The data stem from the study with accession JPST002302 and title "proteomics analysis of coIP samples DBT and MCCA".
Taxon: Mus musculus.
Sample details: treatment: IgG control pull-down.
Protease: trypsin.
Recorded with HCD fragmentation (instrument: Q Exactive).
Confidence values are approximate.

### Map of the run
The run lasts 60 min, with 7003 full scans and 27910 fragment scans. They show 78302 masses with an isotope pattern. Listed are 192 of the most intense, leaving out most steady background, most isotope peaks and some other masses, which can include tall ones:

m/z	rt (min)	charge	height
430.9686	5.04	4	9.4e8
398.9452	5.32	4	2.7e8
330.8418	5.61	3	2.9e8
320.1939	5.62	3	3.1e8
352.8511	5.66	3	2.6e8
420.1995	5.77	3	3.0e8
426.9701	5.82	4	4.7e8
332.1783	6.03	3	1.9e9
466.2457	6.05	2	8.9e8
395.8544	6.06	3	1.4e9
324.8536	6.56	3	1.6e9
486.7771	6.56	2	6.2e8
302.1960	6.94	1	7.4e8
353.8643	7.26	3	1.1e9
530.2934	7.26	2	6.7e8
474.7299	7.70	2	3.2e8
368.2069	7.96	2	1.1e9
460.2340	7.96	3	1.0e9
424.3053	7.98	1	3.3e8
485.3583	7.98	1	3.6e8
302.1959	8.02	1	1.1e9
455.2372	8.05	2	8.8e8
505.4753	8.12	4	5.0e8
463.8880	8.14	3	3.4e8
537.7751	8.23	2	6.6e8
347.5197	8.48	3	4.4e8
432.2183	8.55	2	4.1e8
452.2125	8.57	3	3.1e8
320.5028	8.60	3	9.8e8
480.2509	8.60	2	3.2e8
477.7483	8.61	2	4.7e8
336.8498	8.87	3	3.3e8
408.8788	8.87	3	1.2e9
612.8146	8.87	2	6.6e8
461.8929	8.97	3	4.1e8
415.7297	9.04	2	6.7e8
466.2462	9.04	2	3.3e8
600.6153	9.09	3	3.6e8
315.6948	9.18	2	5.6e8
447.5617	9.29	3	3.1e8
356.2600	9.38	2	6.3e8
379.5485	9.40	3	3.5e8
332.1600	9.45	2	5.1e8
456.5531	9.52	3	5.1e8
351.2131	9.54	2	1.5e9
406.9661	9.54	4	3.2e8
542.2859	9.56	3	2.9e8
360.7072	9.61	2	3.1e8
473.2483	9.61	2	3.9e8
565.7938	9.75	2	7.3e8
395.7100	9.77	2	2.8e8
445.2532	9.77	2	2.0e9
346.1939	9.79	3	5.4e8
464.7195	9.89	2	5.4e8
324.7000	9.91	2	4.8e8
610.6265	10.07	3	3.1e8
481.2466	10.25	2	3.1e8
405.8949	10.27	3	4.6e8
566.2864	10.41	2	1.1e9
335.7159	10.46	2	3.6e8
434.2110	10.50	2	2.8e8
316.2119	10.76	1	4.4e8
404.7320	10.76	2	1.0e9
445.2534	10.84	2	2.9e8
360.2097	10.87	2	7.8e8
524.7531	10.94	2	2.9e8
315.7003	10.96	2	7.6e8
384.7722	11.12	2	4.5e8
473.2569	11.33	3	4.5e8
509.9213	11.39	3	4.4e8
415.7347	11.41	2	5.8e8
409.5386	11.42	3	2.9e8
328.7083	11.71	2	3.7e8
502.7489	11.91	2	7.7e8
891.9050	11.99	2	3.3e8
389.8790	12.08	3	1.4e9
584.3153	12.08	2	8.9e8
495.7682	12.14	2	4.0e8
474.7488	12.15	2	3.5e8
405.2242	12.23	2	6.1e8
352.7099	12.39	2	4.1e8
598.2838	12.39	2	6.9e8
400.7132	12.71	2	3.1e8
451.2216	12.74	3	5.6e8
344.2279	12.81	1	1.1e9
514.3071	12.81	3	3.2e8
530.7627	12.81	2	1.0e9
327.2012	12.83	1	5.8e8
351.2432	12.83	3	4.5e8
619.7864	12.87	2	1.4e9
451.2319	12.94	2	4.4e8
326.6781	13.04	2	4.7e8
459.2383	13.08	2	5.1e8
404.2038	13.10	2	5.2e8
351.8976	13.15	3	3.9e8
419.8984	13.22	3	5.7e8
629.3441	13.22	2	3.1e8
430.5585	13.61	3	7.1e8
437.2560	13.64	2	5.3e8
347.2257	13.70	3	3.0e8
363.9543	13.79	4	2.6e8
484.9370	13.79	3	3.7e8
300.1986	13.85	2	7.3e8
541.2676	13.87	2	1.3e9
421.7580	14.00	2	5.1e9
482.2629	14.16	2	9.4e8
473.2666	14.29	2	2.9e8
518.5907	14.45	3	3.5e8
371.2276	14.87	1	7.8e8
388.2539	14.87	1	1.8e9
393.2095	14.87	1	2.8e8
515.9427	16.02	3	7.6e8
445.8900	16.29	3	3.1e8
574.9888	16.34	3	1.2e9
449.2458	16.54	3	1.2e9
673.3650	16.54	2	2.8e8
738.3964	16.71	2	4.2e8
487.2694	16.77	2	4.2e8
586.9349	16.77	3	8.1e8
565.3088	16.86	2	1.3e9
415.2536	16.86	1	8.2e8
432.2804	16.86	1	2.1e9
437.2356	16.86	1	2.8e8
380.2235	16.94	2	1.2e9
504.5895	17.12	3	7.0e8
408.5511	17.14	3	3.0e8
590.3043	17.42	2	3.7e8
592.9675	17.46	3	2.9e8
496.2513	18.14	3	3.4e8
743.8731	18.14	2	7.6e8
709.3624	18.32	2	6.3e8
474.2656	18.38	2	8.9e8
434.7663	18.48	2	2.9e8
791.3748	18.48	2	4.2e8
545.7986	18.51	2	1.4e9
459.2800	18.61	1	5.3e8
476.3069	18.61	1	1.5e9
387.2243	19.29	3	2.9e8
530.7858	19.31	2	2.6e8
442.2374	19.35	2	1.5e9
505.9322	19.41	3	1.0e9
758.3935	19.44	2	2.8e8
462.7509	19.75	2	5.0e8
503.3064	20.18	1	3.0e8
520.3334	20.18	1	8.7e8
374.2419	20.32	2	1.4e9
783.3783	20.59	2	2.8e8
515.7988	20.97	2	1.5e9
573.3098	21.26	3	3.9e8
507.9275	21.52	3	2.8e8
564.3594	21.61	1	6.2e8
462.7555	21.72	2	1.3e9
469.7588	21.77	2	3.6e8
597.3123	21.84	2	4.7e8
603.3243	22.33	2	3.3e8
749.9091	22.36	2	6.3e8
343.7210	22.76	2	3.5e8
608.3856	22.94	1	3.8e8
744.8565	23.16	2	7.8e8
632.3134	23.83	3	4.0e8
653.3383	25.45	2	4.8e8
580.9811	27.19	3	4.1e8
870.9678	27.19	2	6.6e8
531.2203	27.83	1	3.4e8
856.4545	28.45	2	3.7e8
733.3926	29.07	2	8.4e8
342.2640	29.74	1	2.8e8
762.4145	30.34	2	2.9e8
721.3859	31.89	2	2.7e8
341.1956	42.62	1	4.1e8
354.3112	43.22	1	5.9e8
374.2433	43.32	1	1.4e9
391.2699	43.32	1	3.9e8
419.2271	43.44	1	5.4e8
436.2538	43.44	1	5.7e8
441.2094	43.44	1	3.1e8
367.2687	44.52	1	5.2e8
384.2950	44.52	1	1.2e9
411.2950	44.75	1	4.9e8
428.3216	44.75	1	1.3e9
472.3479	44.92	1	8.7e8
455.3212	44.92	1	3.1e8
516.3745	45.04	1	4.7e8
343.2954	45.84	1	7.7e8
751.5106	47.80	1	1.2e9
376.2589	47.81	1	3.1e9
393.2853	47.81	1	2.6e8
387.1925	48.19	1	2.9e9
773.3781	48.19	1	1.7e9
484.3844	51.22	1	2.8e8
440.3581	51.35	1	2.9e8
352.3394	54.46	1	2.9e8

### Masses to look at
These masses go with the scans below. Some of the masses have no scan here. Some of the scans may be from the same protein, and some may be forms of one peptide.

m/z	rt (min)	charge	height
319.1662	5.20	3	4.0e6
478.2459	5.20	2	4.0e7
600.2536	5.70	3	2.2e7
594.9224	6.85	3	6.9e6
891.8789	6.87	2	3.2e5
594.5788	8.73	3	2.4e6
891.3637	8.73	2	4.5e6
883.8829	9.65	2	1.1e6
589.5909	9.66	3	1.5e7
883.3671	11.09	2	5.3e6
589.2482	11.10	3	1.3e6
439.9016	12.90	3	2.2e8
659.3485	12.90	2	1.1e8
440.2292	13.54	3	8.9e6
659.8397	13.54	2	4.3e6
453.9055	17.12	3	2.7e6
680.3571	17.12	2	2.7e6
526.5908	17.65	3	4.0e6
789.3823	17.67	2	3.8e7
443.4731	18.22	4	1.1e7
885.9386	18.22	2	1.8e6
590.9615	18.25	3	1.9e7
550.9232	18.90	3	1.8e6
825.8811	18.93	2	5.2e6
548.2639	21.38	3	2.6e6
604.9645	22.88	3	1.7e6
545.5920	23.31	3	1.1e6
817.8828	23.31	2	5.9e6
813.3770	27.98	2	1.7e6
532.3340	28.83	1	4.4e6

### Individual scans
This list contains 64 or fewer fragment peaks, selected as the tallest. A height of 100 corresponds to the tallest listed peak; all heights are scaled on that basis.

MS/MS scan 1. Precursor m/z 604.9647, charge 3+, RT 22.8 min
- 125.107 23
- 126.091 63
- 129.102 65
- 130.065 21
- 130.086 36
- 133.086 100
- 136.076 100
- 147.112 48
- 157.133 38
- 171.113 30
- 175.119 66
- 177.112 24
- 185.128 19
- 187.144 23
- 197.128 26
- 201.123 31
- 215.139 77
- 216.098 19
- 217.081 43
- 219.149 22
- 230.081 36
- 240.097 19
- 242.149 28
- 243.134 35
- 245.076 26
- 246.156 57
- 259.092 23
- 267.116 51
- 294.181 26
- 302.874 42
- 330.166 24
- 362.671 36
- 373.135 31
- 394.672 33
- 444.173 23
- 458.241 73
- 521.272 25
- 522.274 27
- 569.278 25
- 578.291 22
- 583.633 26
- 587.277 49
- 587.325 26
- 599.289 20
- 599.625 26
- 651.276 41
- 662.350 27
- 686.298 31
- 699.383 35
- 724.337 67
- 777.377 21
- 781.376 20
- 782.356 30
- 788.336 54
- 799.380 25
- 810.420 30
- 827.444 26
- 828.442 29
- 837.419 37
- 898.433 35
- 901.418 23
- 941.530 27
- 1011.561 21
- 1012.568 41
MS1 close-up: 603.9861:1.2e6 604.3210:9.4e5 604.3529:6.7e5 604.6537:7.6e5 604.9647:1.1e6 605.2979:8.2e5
Fragment ions: 175.119 y1; 246.156 y2; 651.276 y5; 788.336 y6; 394.672 y6²⁺; 901.418 y7; 171.113 b1; 799.380 b6; 587.277 y5-CH4SO; 724.337 y6-CH4SO; 362.671 y6-CH4SO²⁺; 837.419 y7-CH4SO; 781.376 b6-H2O; 782.356 b6-NH3; 583.633 p-CH4SO³⁺; 599.289 p-NH3³⁺; 599.625 p-NH3³⁺ M+1
Sequences that fit:
* (+42.01)-KQELEEILHEM(+15.99)EAR - more likely than not
* K(+42.01)QELEEILHEM(+15.99)EAR - less likely
The peaks do not settle the modification site.

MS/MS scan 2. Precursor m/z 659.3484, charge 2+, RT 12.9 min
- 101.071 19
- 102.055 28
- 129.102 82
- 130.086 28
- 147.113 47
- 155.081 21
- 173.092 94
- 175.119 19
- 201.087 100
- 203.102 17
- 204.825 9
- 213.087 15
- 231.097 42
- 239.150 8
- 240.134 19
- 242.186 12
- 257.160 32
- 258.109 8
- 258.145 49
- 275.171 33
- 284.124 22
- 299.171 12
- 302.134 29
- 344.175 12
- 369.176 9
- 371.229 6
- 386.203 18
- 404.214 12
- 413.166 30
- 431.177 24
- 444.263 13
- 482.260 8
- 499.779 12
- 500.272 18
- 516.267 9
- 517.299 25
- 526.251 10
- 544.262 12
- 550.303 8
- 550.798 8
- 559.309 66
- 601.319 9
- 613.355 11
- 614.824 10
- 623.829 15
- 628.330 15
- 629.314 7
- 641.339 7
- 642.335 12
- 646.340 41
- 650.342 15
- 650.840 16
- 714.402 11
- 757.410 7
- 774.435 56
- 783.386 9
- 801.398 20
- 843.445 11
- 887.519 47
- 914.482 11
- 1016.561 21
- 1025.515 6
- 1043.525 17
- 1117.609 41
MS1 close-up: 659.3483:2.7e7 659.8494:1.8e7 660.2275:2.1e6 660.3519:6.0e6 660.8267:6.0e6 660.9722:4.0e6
Fragment ions: 147.113 y1; 275.171 y2; 404.214 y3; 517.299 y4; 646.340 y5; 774.435 y6; 887.519 y7; 444.263 y7²⁺; 1016.561 y8; 1117.609 y9; 559.309 y9²⁺; 623.829 y10²⁺; 201.087 b2; 302.134 b3; 431.177 b4; 544.262 b5; 801.398 b7; 914.482 b8; 1043.525 b9; 129.102 y1-H2O; 130.086 y1-NH3; 257.160 y2-H2O; 258.145 y2-NH3; 386.203 y3-H2O; 500.272 y4-NH3; 628.330 y5-H2O; 629.314 y5-NH3; 757.410 y6-NH3; 499.779 y8-H2O²⁺; 550.303 y9-H2O²⁺; 550.798 y9-NH3²⁺; 614.824 y10-H2O²⁺; 284.124 b3-H2O; 413.166 b4-H2O; 526.251 b5-H2O; 783.386 b7-H2O; 1025.515 b9-H2O; 173.092 a2; 516.267 a5; 650.342 p-H2O²⁺; 650.840 p-NH3²⁺; 203.102 int(ET-CO); 213.087 int(ET-H2O); 231.097 int(ET); 242.186 int(LK); 258.109 int(EQ); 371.229 int(ELK); 101.071 imm Q; 102.055 imm E
Sequences that fit:
* AETELKELEQK - almost certain

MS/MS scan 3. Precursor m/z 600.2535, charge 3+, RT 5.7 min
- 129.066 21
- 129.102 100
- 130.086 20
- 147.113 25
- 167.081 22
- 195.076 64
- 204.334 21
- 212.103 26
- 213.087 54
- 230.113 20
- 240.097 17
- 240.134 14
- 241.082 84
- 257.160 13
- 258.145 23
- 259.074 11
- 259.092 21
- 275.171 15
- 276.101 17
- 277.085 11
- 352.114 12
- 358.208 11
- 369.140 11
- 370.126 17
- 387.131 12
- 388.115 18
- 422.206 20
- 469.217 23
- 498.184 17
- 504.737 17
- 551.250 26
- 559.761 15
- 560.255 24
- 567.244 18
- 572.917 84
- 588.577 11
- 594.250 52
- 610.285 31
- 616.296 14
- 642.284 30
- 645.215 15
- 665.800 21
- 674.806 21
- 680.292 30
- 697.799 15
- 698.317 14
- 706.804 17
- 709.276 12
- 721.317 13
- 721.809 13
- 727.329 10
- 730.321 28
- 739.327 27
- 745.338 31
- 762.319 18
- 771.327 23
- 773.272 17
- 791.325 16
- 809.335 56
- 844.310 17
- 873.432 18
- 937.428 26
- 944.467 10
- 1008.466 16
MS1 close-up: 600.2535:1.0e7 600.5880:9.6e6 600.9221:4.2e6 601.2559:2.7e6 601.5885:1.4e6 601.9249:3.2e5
Fragment ions: 147.113 y1; 275.171 y2; 422.206 y3; 551.250 y4; 680.292 y5; 809.335 y6; 937.428 y7; 469.217 y7²⁺; 1008.466 y8; 504.737 y8²⁺; 642.284 y10²⁺; 706.804 y11²⁺; 771.327 y12²⁺; 129.102 y1-H2O; 130.086 y1-NH3; 257.160 y2-H2O; 258.145 y2-NH3; 358.208 y3-CH4SO; 616.296 y5-CH4SO; 745.338 y6-CH4SO; 791.325 y6-H2O; 873.432 y7-CH4SO; 944.467 y8-CH4SO; 559.761 y9-H2O²⁺; 560.255 y9-NH3²⁺; 610.285 y10-CH4SO²⁺; 674.806 y11-CH4SO²⁺; 697.799 y11-H2O²⁺; 739.327 y12-CH4SO²⁺; 762.319 y12-H2O²⁺; 240.097 b2-H2O; 241.082 b2-NH3; 369.140 b3-H2O; 370.126 b3-NH3; 498.184 b4-H2O; 645.215 b5-H2O; 773.272 b6-H2O; 844.310 b7-H2O; 230.113 a2; 594.250 p-H2O³⁺; 259.074 int(EM(+15.99)-H2O); 259.092 int(EE); 276.101 int(M(+15.99)Q); 277.085 int(EM(+15.99))
Sequences that fit:
* QEEEM(+15.99)QAKEEEM(+15.99)QK - almost certain

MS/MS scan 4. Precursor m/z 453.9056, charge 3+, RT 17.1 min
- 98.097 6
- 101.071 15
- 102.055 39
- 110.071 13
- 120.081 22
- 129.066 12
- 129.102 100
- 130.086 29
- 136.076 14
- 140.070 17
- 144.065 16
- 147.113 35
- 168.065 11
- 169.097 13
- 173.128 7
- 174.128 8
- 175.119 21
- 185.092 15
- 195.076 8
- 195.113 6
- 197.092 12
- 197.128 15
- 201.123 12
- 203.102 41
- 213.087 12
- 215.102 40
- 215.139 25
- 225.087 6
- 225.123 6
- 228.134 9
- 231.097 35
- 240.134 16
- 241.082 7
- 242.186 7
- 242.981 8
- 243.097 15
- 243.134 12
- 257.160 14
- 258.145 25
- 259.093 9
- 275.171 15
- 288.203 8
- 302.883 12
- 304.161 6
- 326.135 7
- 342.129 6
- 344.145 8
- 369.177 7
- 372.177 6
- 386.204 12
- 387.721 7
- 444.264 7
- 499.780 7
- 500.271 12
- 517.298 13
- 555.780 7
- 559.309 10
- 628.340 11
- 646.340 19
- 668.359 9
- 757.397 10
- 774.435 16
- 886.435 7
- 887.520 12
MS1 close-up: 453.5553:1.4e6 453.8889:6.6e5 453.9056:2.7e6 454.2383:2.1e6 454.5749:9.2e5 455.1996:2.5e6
Relative to scan 2, this peptide measures about 42.01 Da heavier. Shared peaks include scan 2's y1, y2, y4, y5, y6, y7, y7²⁺ and y9²⁺. Moved by the same mass: that scan's b2 to 243.097, b3 to 344.145.
Fragment ions: 147.113 y1; 275.171 y2; 517.298 y4; 646.340 y5; 774.435 y6; 387.721 y6²⁺; 887.520 y7; 444.264 y7²⁺; 559.309 y9²⁺; 243.097 b2; 344.145 b3; 129.102 y1-H2O; 130.086 y1-NH3; 257.160 y2-H2O; 258.145 y2-NH3; 386.204 y3-H2O; 500.271 y4-NH3; 499.780 y8-H2O²⁺; 225.087 b2-H2O; 326.135 b3-H2O; 215.102 a2; 372.177 int(ELE); 101.071 imm Q; 102.055 imm E
Sequences that fit:
* (+42.01)-AETELKELEQK - highly likely

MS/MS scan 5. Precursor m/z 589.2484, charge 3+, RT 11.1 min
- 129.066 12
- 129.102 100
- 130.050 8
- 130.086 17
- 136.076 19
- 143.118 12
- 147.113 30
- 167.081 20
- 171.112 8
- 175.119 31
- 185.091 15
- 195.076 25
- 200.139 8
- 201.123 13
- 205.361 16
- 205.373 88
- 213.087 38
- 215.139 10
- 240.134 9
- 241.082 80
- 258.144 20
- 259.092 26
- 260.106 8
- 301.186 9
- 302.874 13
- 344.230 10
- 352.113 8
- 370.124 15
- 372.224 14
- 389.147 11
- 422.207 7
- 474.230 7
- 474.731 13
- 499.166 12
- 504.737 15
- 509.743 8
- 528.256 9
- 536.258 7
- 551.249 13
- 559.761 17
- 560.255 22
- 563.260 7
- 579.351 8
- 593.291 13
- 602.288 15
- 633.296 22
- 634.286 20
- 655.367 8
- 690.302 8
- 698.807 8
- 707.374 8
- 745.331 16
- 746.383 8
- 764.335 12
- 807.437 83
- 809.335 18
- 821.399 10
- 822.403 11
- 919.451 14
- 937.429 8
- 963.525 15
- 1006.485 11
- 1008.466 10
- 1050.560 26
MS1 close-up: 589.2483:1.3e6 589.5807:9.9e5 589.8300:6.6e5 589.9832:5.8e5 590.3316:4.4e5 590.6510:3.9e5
Compared with scan 3, the neutral mass is about 33.02 Da lighter. Shared peaks include scan 3's y1, y3, y4, y6, y7, y8 and y8²⁺.
Fragment ions: 147.113 y1; 422.207 y3; 551.249 y4; 809.335 y6; 937.429 y7; 1008.466 y8; 504.737 y8²⁺; 634.286 y10²⁺; 698.807 y11²⁺; 241.082 b2; 370.124 b3; 499.166 b4; 129.102 y1-H2O; 130.086 y1-NH3; 258.144 y2-NH3; 745.331 y6-CH4SO; 559.761 y9-H2O²⁺; 560.255 y9-NH3²⁺; 602.288 y10-CH4SO²⁺; 352.113 b3-H2O; 213.087 a2; 389.147 int(EMQ)
Sequences that fit:
* (-17.03)-QEEEMQAKEEEM(+15.99)QK - almost certain

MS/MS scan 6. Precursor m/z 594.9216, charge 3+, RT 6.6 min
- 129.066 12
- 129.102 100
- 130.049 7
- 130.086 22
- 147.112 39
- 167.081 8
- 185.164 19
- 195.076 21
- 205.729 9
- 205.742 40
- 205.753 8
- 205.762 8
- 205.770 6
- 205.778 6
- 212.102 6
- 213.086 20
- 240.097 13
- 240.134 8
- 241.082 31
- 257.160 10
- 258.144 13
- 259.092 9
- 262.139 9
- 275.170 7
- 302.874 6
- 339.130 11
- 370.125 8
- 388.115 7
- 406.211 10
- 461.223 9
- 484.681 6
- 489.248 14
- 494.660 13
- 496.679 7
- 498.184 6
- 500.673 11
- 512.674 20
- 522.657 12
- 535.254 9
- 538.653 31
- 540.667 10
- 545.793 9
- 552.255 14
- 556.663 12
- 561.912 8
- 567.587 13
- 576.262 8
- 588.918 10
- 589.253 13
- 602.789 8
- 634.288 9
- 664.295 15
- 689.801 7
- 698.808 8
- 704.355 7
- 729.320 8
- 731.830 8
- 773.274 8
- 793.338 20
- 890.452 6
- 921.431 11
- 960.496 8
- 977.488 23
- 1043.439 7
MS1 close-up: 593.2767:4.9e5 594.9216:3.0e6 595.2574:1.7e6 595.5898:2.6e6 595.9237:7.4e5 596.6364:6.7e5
Against scan 3, this peptide measures about 16.00 Da lighter. Recurring here: scan 3's y1 and y2. Shifted by that mass: scan 3's y3 to 406.211, y4 to 535.254, y5 to 664.295, y6 to 793.338, y7 to 921.431.
Fragment ions: 147.112 y1; 275.170 y2; 406.211 y3; 535.254 y4; 664.295 y5; 793.338 y6; 921.431 y7; 461.223 y7²⁺; 634.288 y10²⁺; 698.808 y11²⁺; 129.102 y1-H2O; 130.086 y1-NH3; 257.160 y2-H2O; 258.144 y2-NH3; 552.255 y9-NH3²⁺; 689.801 y11-H2O²⁺; 240.097 b2-H2O; 241.082 b2-NH3; 370.125 b3-NH3; 498.184 b4-H2O; 773.274 b6-H2O; 588.918 p-H2O³⁺; 589.253 p-H2O³⁺ M+1
Sequences that fit:
* QEEEM(+15.99)QAKEEEMQK - almost certain

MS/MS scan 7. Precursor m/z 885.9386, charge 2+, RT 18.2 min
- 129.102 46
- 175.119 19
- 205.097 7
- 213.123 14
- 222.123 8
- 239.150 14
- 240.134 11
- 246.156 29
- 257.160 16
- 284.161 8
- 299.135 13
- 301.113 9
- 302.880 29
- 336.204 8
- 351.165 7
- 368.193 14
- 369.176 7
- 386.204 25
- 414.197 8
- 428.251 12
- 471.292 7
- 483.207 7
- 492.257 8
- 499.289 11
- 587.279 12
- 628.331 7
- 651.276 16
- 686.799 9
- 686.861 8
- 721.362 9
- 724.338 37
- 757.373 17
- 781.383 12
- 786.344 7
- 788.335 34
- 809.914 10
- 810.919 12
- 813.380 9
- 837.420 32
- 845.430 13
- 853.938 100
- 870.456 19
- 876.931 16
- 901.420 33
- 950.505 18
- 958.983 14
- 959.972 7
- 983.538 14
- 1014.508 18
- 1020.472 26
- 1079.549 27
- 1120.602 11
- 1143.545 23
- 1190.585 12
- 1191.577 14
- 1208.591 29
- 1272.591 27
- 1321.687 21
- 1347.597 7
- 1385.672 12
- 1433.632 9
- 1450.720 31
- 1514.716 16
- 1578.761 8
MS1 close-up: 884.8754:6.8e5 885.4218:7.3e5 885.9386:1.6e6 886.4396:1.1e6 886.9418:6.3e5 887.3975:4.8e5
Fragment ions: 175.119 y1; 246.156 y2; 651.276 y5; 788.335 y6; 901.420 y7; 1014.508 y8; 1143.545 y9; 1272.591 y10; 1385.672 y11; 1514.716 y12; 257.160 b2; 386.204 b3; 499.289 b4; 628.331 b5; 757.373 b6; 870.456 b7; 983.538 b8; 1120.602 b9; 587.279 y5-CH4SO; 724.338 y6-CH4SO; 837.420 y7-CH4SO; 950.505 y8-CH4SO; 1079.549 y9-CH4SO; 1208.591 y10-CH4SO; 1450.720 y12-CH4SO; 813.380 y13-NH3²⁺; 239.150 b2-H2O; 240.134 b2-NH3; 368.193 b3-H2O; 369.176 b3-NH3; 471.292 a4; 853.938 p-CH4SO²⁺; 876.931 p-H2O²⁺
Sequences that fit:
* KQELEEILHEM(+15.99)EAR - almost certain

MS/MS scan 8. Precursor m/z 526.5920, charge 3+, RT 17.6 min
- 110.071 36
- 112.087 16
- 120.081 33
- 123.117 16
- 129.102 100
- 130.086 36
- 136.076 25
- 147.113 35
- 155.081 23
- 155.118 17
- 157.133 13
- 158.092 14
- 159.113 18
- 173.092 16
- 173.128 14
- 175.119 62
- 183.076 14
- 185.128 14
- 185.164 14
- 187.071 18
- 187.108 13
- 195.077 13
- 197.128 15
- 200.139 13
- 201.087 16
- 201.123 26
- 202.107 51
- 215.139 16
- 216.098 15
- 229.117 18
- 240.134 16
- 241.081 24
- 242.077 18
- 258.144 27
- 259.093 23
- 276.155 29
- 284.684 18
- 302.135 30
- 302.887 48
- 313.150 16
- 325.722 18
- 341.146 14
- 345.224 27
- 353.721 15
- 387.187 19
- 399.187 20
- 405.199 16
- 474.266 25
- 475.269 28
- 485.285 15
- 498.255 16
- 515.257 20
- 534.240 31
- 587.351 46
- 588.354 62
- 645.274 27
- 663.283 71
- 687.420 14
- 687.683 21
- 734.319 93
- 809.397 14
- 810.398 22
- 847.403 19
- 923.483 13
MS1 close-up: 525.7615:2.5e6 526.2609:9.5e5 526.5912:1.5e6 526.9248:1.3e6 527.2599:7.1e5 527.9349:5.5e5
Fragment ions: 147.113 y1; 276.155 y2; 405.199 y3; 534.240 y4; 663.283 y5; 734.319 y6; 847.403 y7; 187.108 b2; 302.135 b3; 129.102 y1-H2O; 130.086 y1-NH3; 258.144 y2-H2O; 387.187 y3-H2O; 645.274 y5-H2O; 498.255 b5-H2O; 159.113 a2
Sequences that fit:
* VSDLTTNLAEEEEK - almost certain

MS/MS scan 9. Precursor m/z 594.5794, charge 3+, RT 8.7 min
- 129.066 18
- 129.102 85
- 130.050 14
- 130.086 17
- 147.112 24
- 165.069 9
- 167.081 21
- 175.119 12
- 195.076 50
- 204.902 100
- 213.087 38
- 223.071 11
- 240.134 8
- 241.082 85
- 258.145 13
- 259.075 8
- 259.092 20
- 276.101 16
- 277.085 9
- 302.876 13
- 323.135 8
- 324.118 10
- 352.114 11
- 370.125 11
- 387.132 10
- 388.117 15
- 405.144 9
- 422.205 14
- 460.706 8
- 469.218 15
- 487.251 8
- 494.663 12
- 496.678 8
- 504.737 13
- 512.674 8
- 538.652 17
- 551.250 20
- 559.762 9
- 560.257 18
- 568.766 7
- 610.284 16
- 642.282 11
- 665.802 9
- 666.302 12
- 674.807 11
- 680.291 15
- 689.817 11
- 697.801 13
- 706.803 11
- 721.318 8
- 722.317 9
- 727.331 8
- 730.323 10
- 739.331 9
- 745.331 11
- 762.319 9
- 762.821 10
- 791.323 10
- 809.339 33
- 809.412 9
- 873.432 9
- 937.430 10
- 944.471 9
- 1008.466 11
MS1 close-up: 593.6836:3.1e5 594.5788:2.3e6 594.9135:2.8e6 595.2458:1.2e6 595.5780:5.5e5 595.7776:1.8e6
Compared with scan 5, this peptide measures about 15.99 Da heavier. The peaks in common include scan 5's b3, y1, y3, y4, y6, y7, y8 and y8²⁺. Shifted by that mass, divided by the ion's charge: scan 5's y10²⁺ to 642.282, y11²⁺ to 706.803.
Fragment ions: 147.112 y1; 422.205 y3; 551.250 y4; 680.291 y5; 809.339 y6; 937.430 y7; 469.218 y7²⁺; 1008.466 y8; 504.737 y8²⁺; 568.766 y9²⁺; 642.282 y10²⁺; 706.803 y11²⁺; 241.082 b2; 370.125 b3; 129.102 y1-H2O; 130.086 y1-NH3; 258.145 y2-NH3; 487.251 y4-CH4SO; 745.331 y6-CH4SO; 791.323 y6-H2O; 873.432 y7-CH4SO; 460.706 y7-NH3²⁺; 944.471 y8-CH4SO; 559.762 y9-H2O²⁺; 560.257 y9-NH3²⁺; 610.284 y10-CH4SO²⁺; 674.807 y11-CH4SO²⁺; 697.801 y11-H2O²⁺; 762.319 y12-H2O²⁺; 762.821 y12-NH3²⁺; 223.071 b2-H2O; 352.114 b3-H2O; 213.087 a2; 259.075 int(EM(+15.99)-H2O); 259.092 int(EE); 276.101 int(M(+15.99)Q); 277.085 int(EM(+15.99)); 387.132 int(EM(+15.99)Q-H2O); 405.144 int(EM(+15.99)Q)
Sequences that fit:
* (-17.03)-QEEEM(+15.99)QAKEEEM(+15.99)QK - almost certain

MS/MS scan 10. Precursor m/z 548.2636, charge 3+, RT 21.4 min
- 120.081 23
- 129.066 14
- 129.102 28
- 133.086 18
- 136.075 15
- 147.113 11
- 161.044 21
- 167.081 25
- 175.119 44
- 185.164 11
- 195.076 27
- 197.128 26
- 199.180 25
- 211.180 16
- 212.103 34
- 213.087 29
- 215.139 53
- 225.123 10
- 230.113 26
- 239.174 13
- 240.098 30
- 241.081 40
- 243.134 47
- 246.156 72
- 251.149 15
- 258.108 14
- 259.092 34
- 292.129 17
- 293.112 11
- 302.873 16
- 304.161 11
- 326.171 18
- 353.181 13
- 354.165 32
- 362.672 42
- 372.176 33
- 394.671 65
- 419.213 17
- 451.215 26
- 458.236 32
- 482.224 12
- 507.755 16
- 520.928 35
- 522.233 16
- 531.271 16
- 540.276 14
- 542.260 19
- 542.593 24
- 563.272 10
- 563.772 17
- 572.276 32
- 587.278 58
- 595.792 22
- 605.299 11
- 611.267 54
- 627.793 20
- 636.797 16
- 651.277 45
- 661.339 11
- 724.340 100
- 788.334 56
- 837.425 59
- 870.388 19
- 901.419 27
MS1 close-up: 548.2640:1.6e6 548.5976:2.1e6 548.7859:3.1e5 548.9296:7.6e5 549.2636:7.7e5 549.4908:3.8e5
Compared with scan 7, the neutral mass is about 128.09 Da lighter. The peaks in common include scan 7's y1, y2, y5, y6 and y7. Moved by the same mass: scan 7's b3 to 258.108 (b2 here).
Fragment ions: 175.119 y1; 246.156 y2; 522.233 y4; 651.277 y5; 788.334 y6; 394.671 y6²⁺; 901.419 y7; 451.215 y7²⁺; 507.755 y8²⁺; 572.276 y9²⁺; 636.797 y10²⁺; 258.108 b2; 458.236 y4-CH4SO; 587.278 y5-CH4SO; 724.340 y6-CH4SO; 362.672 y6-CH4SO²⁺; 837.425 y7-CH4SO; 419.213 y7-CH4SO²⁺; 540.276 y9-CH4SO²⁺; 563.272 y9-H2O²⁺; 627.793 y10-H2O²⁺; 240.098 b2-H2O; 241.081 b2-NH3; 353.181 b3-H2O; 354.165 b3-NH3; 482.224 b4-H2O; 611.267 b5-H2O; 230.113 a2; 542.260 p-H2O³⁺; 215.139 int(EL-CO); 225.123 int(EL-H2O); 243.134 int(EL); 251.149 int(LH); 259.092 int(EE); 372.176 int(ELE); 542.593 p-H2O³⁺ M+1
Sequences that fit:
* QELEEILHEM(+15.99)EAR - almost certain

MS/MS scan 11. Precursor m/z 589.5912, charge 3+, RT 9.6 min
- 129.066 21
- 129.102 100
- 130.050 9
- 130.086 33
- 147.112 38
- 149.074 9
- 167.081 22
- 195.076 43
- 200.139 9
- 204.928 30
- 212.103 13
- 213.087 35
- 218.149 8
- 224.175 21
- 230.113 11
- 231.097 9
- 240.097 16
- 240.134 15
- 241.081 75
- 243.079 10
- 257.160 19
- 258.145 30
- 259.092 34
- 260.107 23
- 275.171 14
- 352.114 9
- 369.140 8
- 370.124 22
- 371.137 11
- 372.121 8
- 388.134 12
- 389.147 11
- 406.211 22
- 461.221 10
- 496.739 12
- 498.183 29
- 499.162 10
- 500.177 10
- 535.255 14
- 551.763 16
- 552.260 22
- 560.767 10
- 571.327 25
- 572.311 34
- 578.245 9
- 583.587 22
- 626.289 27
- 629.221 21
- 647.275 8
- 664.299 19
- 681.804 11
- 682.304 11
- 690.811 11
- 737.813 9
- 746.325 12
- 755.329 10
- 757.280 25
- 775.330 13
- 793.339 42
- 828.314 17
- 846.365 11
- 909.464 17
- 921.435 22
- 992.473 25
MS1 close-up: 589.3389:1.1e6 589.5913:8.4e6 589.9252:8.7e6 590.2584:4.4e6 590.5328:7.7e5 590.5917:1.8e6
Relative to scan 6, the neutral mass is about 15.99 Da lighter. Shared peaks include that scan's y1, y2, y3, y4, y5, y6, y7 and y7²⁺. Shifted by that mass, divided by the ion's charge: scan 6's y10²⁺ to 626.289, y11²⁺ to 690.811.
Fragment ions: 147.112 y1; 275.171 y2; 406.211 y3; 535.255 y4; 664.299 y5; 793.339 y6; 921.435 y7; 461.221 y7²⁺; 992.473 y8; 496.739 y8²⁺; 560.767 y9²⁺; 626.289 y10²⁺; 690.811 y11²⁺; 755.329 y12²⁺; 129.102 y1-H2O; 130.086 y1-NH3; 257.160 y2-H2O; 258.145 y2-NH3; 647.275 y5-NH3; 775.330 y6-H2O; 551.763 y9-H2O²⁺; 552.260 y9-NH3²⁺; 681.804 y11-H2O²⁺; 682.304 y11-NH3²⁺; 746.325 y12-H2O²⁺; 240.097 b2-H2O; 241.081 b2-NH3; 369.140 b3-H2O; 370.124 b3-NH3; 498.183 b4-H2O; 499.162 b4-NH3; 629.221 b5-H2O; 757.280 b6-H2O; 828.314 b7-H2O; 230.113 a2; 583.587 p-H2O³⁺; 200.139 int(AK); 231.097 int(EE-CO); 259.092 int(EE); 260.107 int(MQ); 371.137 int(EMQ-H2O); 388.134 int(EEE); 389.147 int(EMQ)
Sequences that fit:
* QEEEMQAKEEEMQK - almost certain

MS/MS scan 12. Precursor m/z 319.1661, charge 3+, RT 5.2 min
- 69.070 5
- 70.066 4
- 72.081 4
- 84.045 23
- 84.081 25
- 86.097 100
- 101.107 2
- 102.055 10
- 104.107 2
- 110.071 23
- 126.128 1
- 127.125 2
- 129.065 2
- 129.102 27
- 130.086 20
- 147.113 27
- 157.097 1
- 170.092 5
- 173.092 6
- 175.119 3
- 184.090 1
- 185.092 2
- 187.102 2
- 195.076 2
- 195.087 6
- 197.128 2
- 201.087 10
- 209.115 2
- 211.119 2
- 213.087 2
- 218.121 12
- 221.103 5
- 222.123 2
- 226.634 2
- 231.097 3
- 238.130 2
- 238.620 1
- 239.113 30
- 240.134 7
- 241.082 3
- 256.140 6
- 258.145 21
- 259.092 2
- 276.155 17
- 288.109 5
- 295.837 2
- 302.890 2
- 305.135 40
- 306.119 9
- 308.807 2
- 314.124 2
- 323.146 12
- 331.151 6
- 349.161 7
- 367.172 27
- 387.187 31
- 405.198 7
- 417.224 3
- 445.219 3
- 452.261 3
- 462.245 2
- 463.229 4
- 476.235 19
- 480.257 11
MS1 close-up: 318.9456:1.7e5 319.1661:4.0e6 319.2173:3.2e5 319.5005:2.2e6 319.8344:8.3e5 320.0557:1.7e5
Fragment ions: 147.113 y1; 276.155 y2; 405.198 y3; 476.235 y4; 238.620 y4²⁺; 239.113 b2; 367.172 b3; 184.090 b3²⁺; 480.257 b4; 129.102 y1-H2O; 130.086 y1-NH3; 258.145 y2-H2O; 387.187 y3-H2O; 221.103 b2-H2O; 349.161 b3-H2O; 462.245 b4-H2O; 463.229 b4-NH3; 211.119 a2; 452.261 a4; 173.092 int(AE-CO); 201.087 int(AE); 231.097 int(EE-CO); 241.082 int(EE-H2O); 259.092 int(EE); 84.045 imm E-H2O; 84.081 imm K-NH3; 86.097 imm L/I; 101.107 imm K; 102.055 imm E; 110.071 imm H
Sequences that fit:
* HTQLAEEK - almost certain

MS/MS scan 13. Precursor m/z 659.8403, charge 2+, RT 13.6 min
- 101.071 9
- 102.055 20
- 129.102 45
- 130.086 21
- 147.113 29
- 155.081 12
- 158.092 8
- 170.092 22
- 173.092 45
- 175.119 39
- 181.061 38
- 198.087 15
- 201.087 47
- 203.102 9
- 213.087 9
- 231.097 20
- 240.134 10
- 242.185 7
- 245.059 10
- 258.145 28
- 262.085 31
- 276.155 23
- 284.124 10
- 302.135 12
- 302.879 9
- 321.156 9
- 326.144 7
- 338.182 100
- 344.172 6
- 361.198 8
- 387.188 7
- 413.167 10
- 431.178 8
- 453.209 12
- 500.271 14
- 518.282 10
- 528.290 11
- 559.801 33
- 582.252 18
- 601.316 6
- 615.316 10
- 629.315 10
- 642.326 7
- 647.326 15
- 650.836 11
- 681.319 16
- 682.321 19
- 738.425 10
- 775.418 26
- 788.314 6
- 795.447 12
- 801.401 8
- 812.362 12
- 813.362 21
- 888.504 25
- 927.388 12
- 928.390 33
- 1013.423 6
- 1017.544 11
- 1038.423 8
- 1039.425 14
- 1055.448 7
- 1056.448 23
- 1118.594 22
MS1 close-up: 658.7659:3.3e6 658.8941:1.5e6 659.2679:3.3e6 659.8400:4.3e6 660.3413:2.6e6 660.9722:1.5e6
Compared with scan 2, the neutral mass is about 0.98 Da heavier. Shared peaks include scan 2's b2, b3, b4, b7 and y1. Moved by the same mass: that scan's y2 to 276.155, y4 to 518.282, y5 to 647.326, y6 to 775.418, y7 to 888.504.
Fragment ions: 147.113 y1; 276.155 y2; 518.282 y4; 647.326 y5; 775.418 y6; 888.504 y7; 1017.544 y8; 1118.594 y9; 559.801 y9²⁺; 201.087 b2; 302.135 b3; 431.178 b4; 801.401 b7; 129.102 y1-H2O; 130.086 y1-NH3; 258.145 y2-H2O; 387.188 y3-H2O; 500.271 y4-H2O; 629.315 y5-H2O; 615.316 y10-H2O²⁺; 284.124 b3-H2O; 413.167 b4-H2O; 173.092 a2; 650.836 p-H2O²⁺; 102.055 imm E
Sequences that fit:
* AETELKELEQ(+0.98)K - almost certain

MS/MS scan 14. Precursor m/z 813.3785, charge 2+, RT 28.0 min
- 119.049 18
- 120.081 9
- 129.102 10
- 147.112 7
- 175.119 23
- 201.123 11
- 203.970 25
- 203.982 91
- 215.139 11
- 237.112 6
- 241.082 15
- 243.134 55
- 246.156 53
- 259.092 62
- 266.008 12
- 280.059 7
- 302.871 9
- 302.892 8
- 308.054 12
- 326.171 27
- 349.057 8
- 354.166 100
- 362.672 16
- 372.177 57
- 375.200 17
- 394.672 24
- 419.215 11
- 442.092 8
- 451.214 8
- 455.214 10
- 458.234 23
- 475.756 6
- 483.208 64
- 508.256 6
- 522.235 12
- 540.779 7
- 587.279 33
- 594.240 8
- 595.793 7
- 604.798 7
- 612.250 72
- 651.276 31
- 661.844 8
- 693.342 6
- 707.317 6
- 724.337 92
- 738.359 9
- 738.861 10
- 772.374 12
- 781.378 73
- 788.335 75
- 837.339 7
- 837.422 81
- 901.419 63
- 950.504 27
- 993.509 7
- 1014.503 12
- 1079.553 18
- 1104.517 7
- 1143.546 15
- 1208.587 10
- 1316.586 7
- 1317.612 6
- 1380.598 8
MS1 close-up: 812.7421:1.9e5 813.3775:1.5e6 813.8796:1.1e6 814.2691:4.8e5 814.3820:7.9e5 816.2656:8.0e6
Compared with scan 10, this peptide measures about 17.03 Da lighter. The peaks in common include scan 10's y1, y2, y4, y5, y6, y6²⁺, y7 and y7²⁺. Shifted by that mass: that scan's b2 to 241.082.
Fragment ions: 175.119 y1; 246.156 y2; 375.200 y3; 522.235 y4; 651.276 y5; 788.335 y6; 394.672 y6²⁺; 901.419 y7; 451.214 y7²⁺; 1014.503 y8; 1143.546 y9; 693.342 y11²⁺; 241.082 b2; 354.166 b3; 483.208 b4; 612.250 b5; 1104.517 b9; 1380.598 b11; 458.234 y4-CH4SO; 587.279 y5-CH4SO; 724.337 y6-CH4SO; 362.672 y6-CH4SO²⁺; 837.422 y7-CH4SO; 419.215 y7-CH4SO²⁺; 950.504 y8-CH4SO; 1079.553 y9-CH4SO; 1208.587 y10-CH4SO; 594.240 b5-H2O; 326.171 a3; 455.214 a4; 781.378 p-CH4SO²⁺; 215.139 int(EL-CO); 243.134 int(EL); 259.092 int(EE); 372.177 int(ELE)
Sequences that fit:
* (-17.03)-QELEEILHEM(+15.99)EAR - almost certain

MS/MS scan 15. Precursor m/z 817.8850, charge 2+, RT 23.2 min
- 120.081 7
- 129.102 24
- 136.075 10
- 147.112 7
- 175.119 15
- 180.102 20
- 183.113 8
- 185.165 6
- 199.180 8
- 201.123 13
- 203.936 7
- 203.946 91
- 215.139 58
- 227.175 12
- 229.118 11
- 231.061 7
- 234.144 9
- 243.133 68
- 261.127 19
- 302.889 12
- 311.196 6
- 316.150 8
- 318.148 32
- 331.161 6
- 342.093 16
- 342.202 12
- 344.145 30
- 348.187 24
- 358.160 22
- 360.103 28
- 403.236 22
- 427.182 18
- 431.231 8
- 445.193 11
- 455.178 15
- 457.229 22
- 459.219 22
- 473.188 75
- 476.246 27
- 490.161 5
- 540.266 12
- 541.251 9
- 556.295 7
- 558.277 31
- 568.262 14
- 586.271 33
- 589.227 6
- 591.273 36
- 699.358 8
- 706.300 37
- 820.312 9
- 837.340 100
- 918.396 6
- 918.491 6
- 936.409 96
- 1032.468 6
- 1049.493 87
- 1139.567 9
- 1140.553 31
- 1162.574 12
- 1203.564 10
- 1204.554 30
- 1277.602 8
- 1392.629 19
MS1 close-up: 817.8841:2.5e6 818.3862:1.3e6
Fragment ions: 147.112 y1; 234.144 y2; 348.187 y3; 476.246 y4; 591.273 y5; 706.300 y6; 837.340 y7; 936.409 y8; 1049.493 y9; 1162.574 y10; 1277.602 y11; 1392.629 y12; 243.133 b2; 358.160 b3; 473.188 b4; 586.271 b5; 699.358 b6; 129.102 y1-H2O; 331.161 y3-NH3; 459.219 y4-NH3; 820.312 y7-NH3; 918.396 y8-H2O; 1032.468 y9-NH3; 455.178 b4-H2O; 568.262 b5-H2O; 215.139 a2; 445.193 a4; 558.277 a5; 199.180 int(IL-CO); 201.123 int(DI-CO); 227.175 int(IL); 229.118 int(DI); 231.061 int(DD); 342.093 int(EDD-H2O); 342.202 int(DIL); 344.145 int(DDI); 360.103 int(EDD); 457.229 int(DDIL); 490.161 int(MDDQ)
Sequences that fit:
* LEDDILVMDDQNSK - almost certain

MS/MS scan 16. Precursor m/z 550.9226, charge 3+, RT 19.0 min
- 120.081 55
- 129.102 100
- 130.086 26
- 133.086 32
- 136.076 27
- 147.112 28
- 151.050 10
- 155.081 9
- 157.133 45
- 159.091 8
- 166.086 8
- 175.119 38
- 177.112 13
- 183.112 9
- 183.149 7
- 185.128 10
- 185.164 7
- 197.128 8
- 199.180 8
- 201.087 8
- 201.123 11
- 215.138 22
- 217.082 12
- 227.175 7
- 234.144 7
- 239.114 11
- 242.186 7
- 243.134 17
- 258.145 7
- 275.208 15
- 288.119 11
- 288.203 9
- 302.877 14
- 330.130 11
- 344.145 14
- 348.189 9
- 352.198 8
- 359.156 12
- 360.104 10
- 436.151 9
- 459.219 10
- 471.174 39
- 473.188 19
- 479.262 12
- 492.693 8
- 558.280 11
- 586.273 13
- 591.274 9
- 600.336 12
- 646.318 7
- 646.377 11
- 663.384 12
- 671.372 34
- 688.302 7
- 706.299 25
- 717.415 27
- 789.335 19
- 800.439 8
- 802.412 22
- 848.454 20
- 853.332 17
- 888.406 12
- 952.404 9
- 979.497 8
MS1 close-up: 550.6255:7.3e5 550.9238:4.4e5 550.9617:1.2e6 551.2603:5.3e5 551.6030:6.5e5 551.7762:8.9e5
Against scan 15, the neutral mass is about 15.99 Da heavier. The peaks in common include scan 15's b2, b4, b5, y1, y2, y3, y5 and y6. Shifted by that mass: scan 15's y7 to 853.332, y8 to 952.404.
Fragment ions: 147.112 y1; 234.144 y2; 348.189 y3; 591.274 y5; 706.299 y6; 853.332 y7; 952.404 y8; 243.134 b2; 473.188 b4; 586.273 b5; 129.102 y1-H2O; 130.086 y1-NH3; 166.086 y3-NH3²⁺; 459.219 y4-NH3; 789.335 y7-CH4SO; 888.406 y8-CH4SO; 215.138 a2; 558.280 a5; 344.145 int(DDI); 360.104 int(EDD)
Sequences that fit:
* LEDDILVM(+15.99)DDQNSK - almost certain
Likely interfering peptide: KAITDAAMMAEELKK (3+), giving 275.208 y2; 600.336 b6; 646.377 y5; 671.372 b7; 717.415 y6; 802.412 b8; 848.454 y7; 979.497 y8

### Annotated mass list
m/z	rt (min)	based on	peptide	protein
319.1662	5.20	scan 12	HTQLAEEK	Myh11
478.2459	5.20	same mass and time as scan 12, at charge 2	HTQLAEEK	Myh11
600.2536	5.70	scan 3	QEEEM(+15.99)QAKEEEM(+15.99)QK	Myh11
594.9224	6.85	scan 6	QEEEM(+15.99)QAKEEEMQK	Myh11
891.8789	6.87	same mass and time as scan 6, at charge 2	QEEEM(+15.99)QAKEEEMQK	Myh11
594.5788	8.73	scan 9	(-17.03)-QEEEM(+15.99)QAKEEEM(+15.99)QK	Myh11
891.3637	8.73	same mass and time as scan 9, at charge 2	(-17.03)-QEEEM(+15.99)QAKEEEM(+15.99)QK	Myh11
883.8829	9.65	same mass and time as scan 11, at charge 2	QEEEMQAKEEEMQK	Myh11
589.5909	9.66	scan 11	QEEEMQAKEEEMQK	Myh11
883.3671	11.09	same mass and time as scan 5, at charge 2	(-17.03)-QEEEMQAKEEEM(+15.99)QK	Myh11
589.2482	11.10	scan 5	(-17.03)-QEEEMQAKEEEM(+15.99)QK	Myh11
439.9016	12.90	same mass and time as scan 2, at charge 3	AETELKELEQK	Myh11
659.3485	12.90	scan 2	AETELKELEQK	Myh11
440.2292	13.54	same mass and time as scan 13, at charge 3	AETELKELEQ(+0.98)K	Myh11
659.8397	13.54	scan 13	AETELKELEQ(+0.98)K	Myh11
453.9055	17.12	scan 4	(+42.01)-AETELKELEQK	Myh11
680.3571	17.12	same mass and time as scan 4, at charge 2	(+42.01)-AETELKELEQK	Myh11
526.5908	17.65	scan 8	VSDLTTNLAEEEEK	Myh11
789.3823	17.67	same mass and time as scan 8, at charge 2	VSDLTTNLAEEEEK	Myh11
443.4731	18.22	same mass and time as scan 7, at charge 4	KQELEEILHEM(+15.99)EAR	Myh11
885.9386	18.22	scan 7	KQELEEILHEM(+15.99)EAR	Myh11
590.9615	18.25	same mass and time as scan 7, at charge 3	KQELEEILHEM(+15.99)EAR	Myh11
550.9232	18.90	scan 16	LEDDILVM(+15.99)DDQNSK	Myh11
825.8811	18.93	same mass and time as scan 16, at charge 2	LEDDILVM(+15.99)DDQNSK	Myh11
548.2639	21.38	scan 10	QELEEILHEM(+15.99)EAR	Myh11
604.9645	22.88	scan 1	(+42.01)-KQELEEILHEM(+15.99)EAR (site uncertain)	Myh11
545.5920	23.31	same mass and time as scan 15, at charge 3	LEDDILVMDDQNSK	Myh11
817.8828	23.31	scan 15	LEDDILVMDDQNSK	Myh11
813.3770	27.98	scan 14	(-17.03)-QELEEILHEM(+15.99)EAR	Myh11
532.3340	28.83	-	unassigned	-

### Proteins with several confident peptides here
- Scans 1, 2, 3, 4, 5, 6, 7, 8, 9, 10, 11, 12, 13, 14, 15 and 16: 7 peptides of Myosin-11 (Myh11, O08638). These scans cover residues 850-863, 871-889, 917-930, 983-996 and 1008-1021 of its 1972 residues.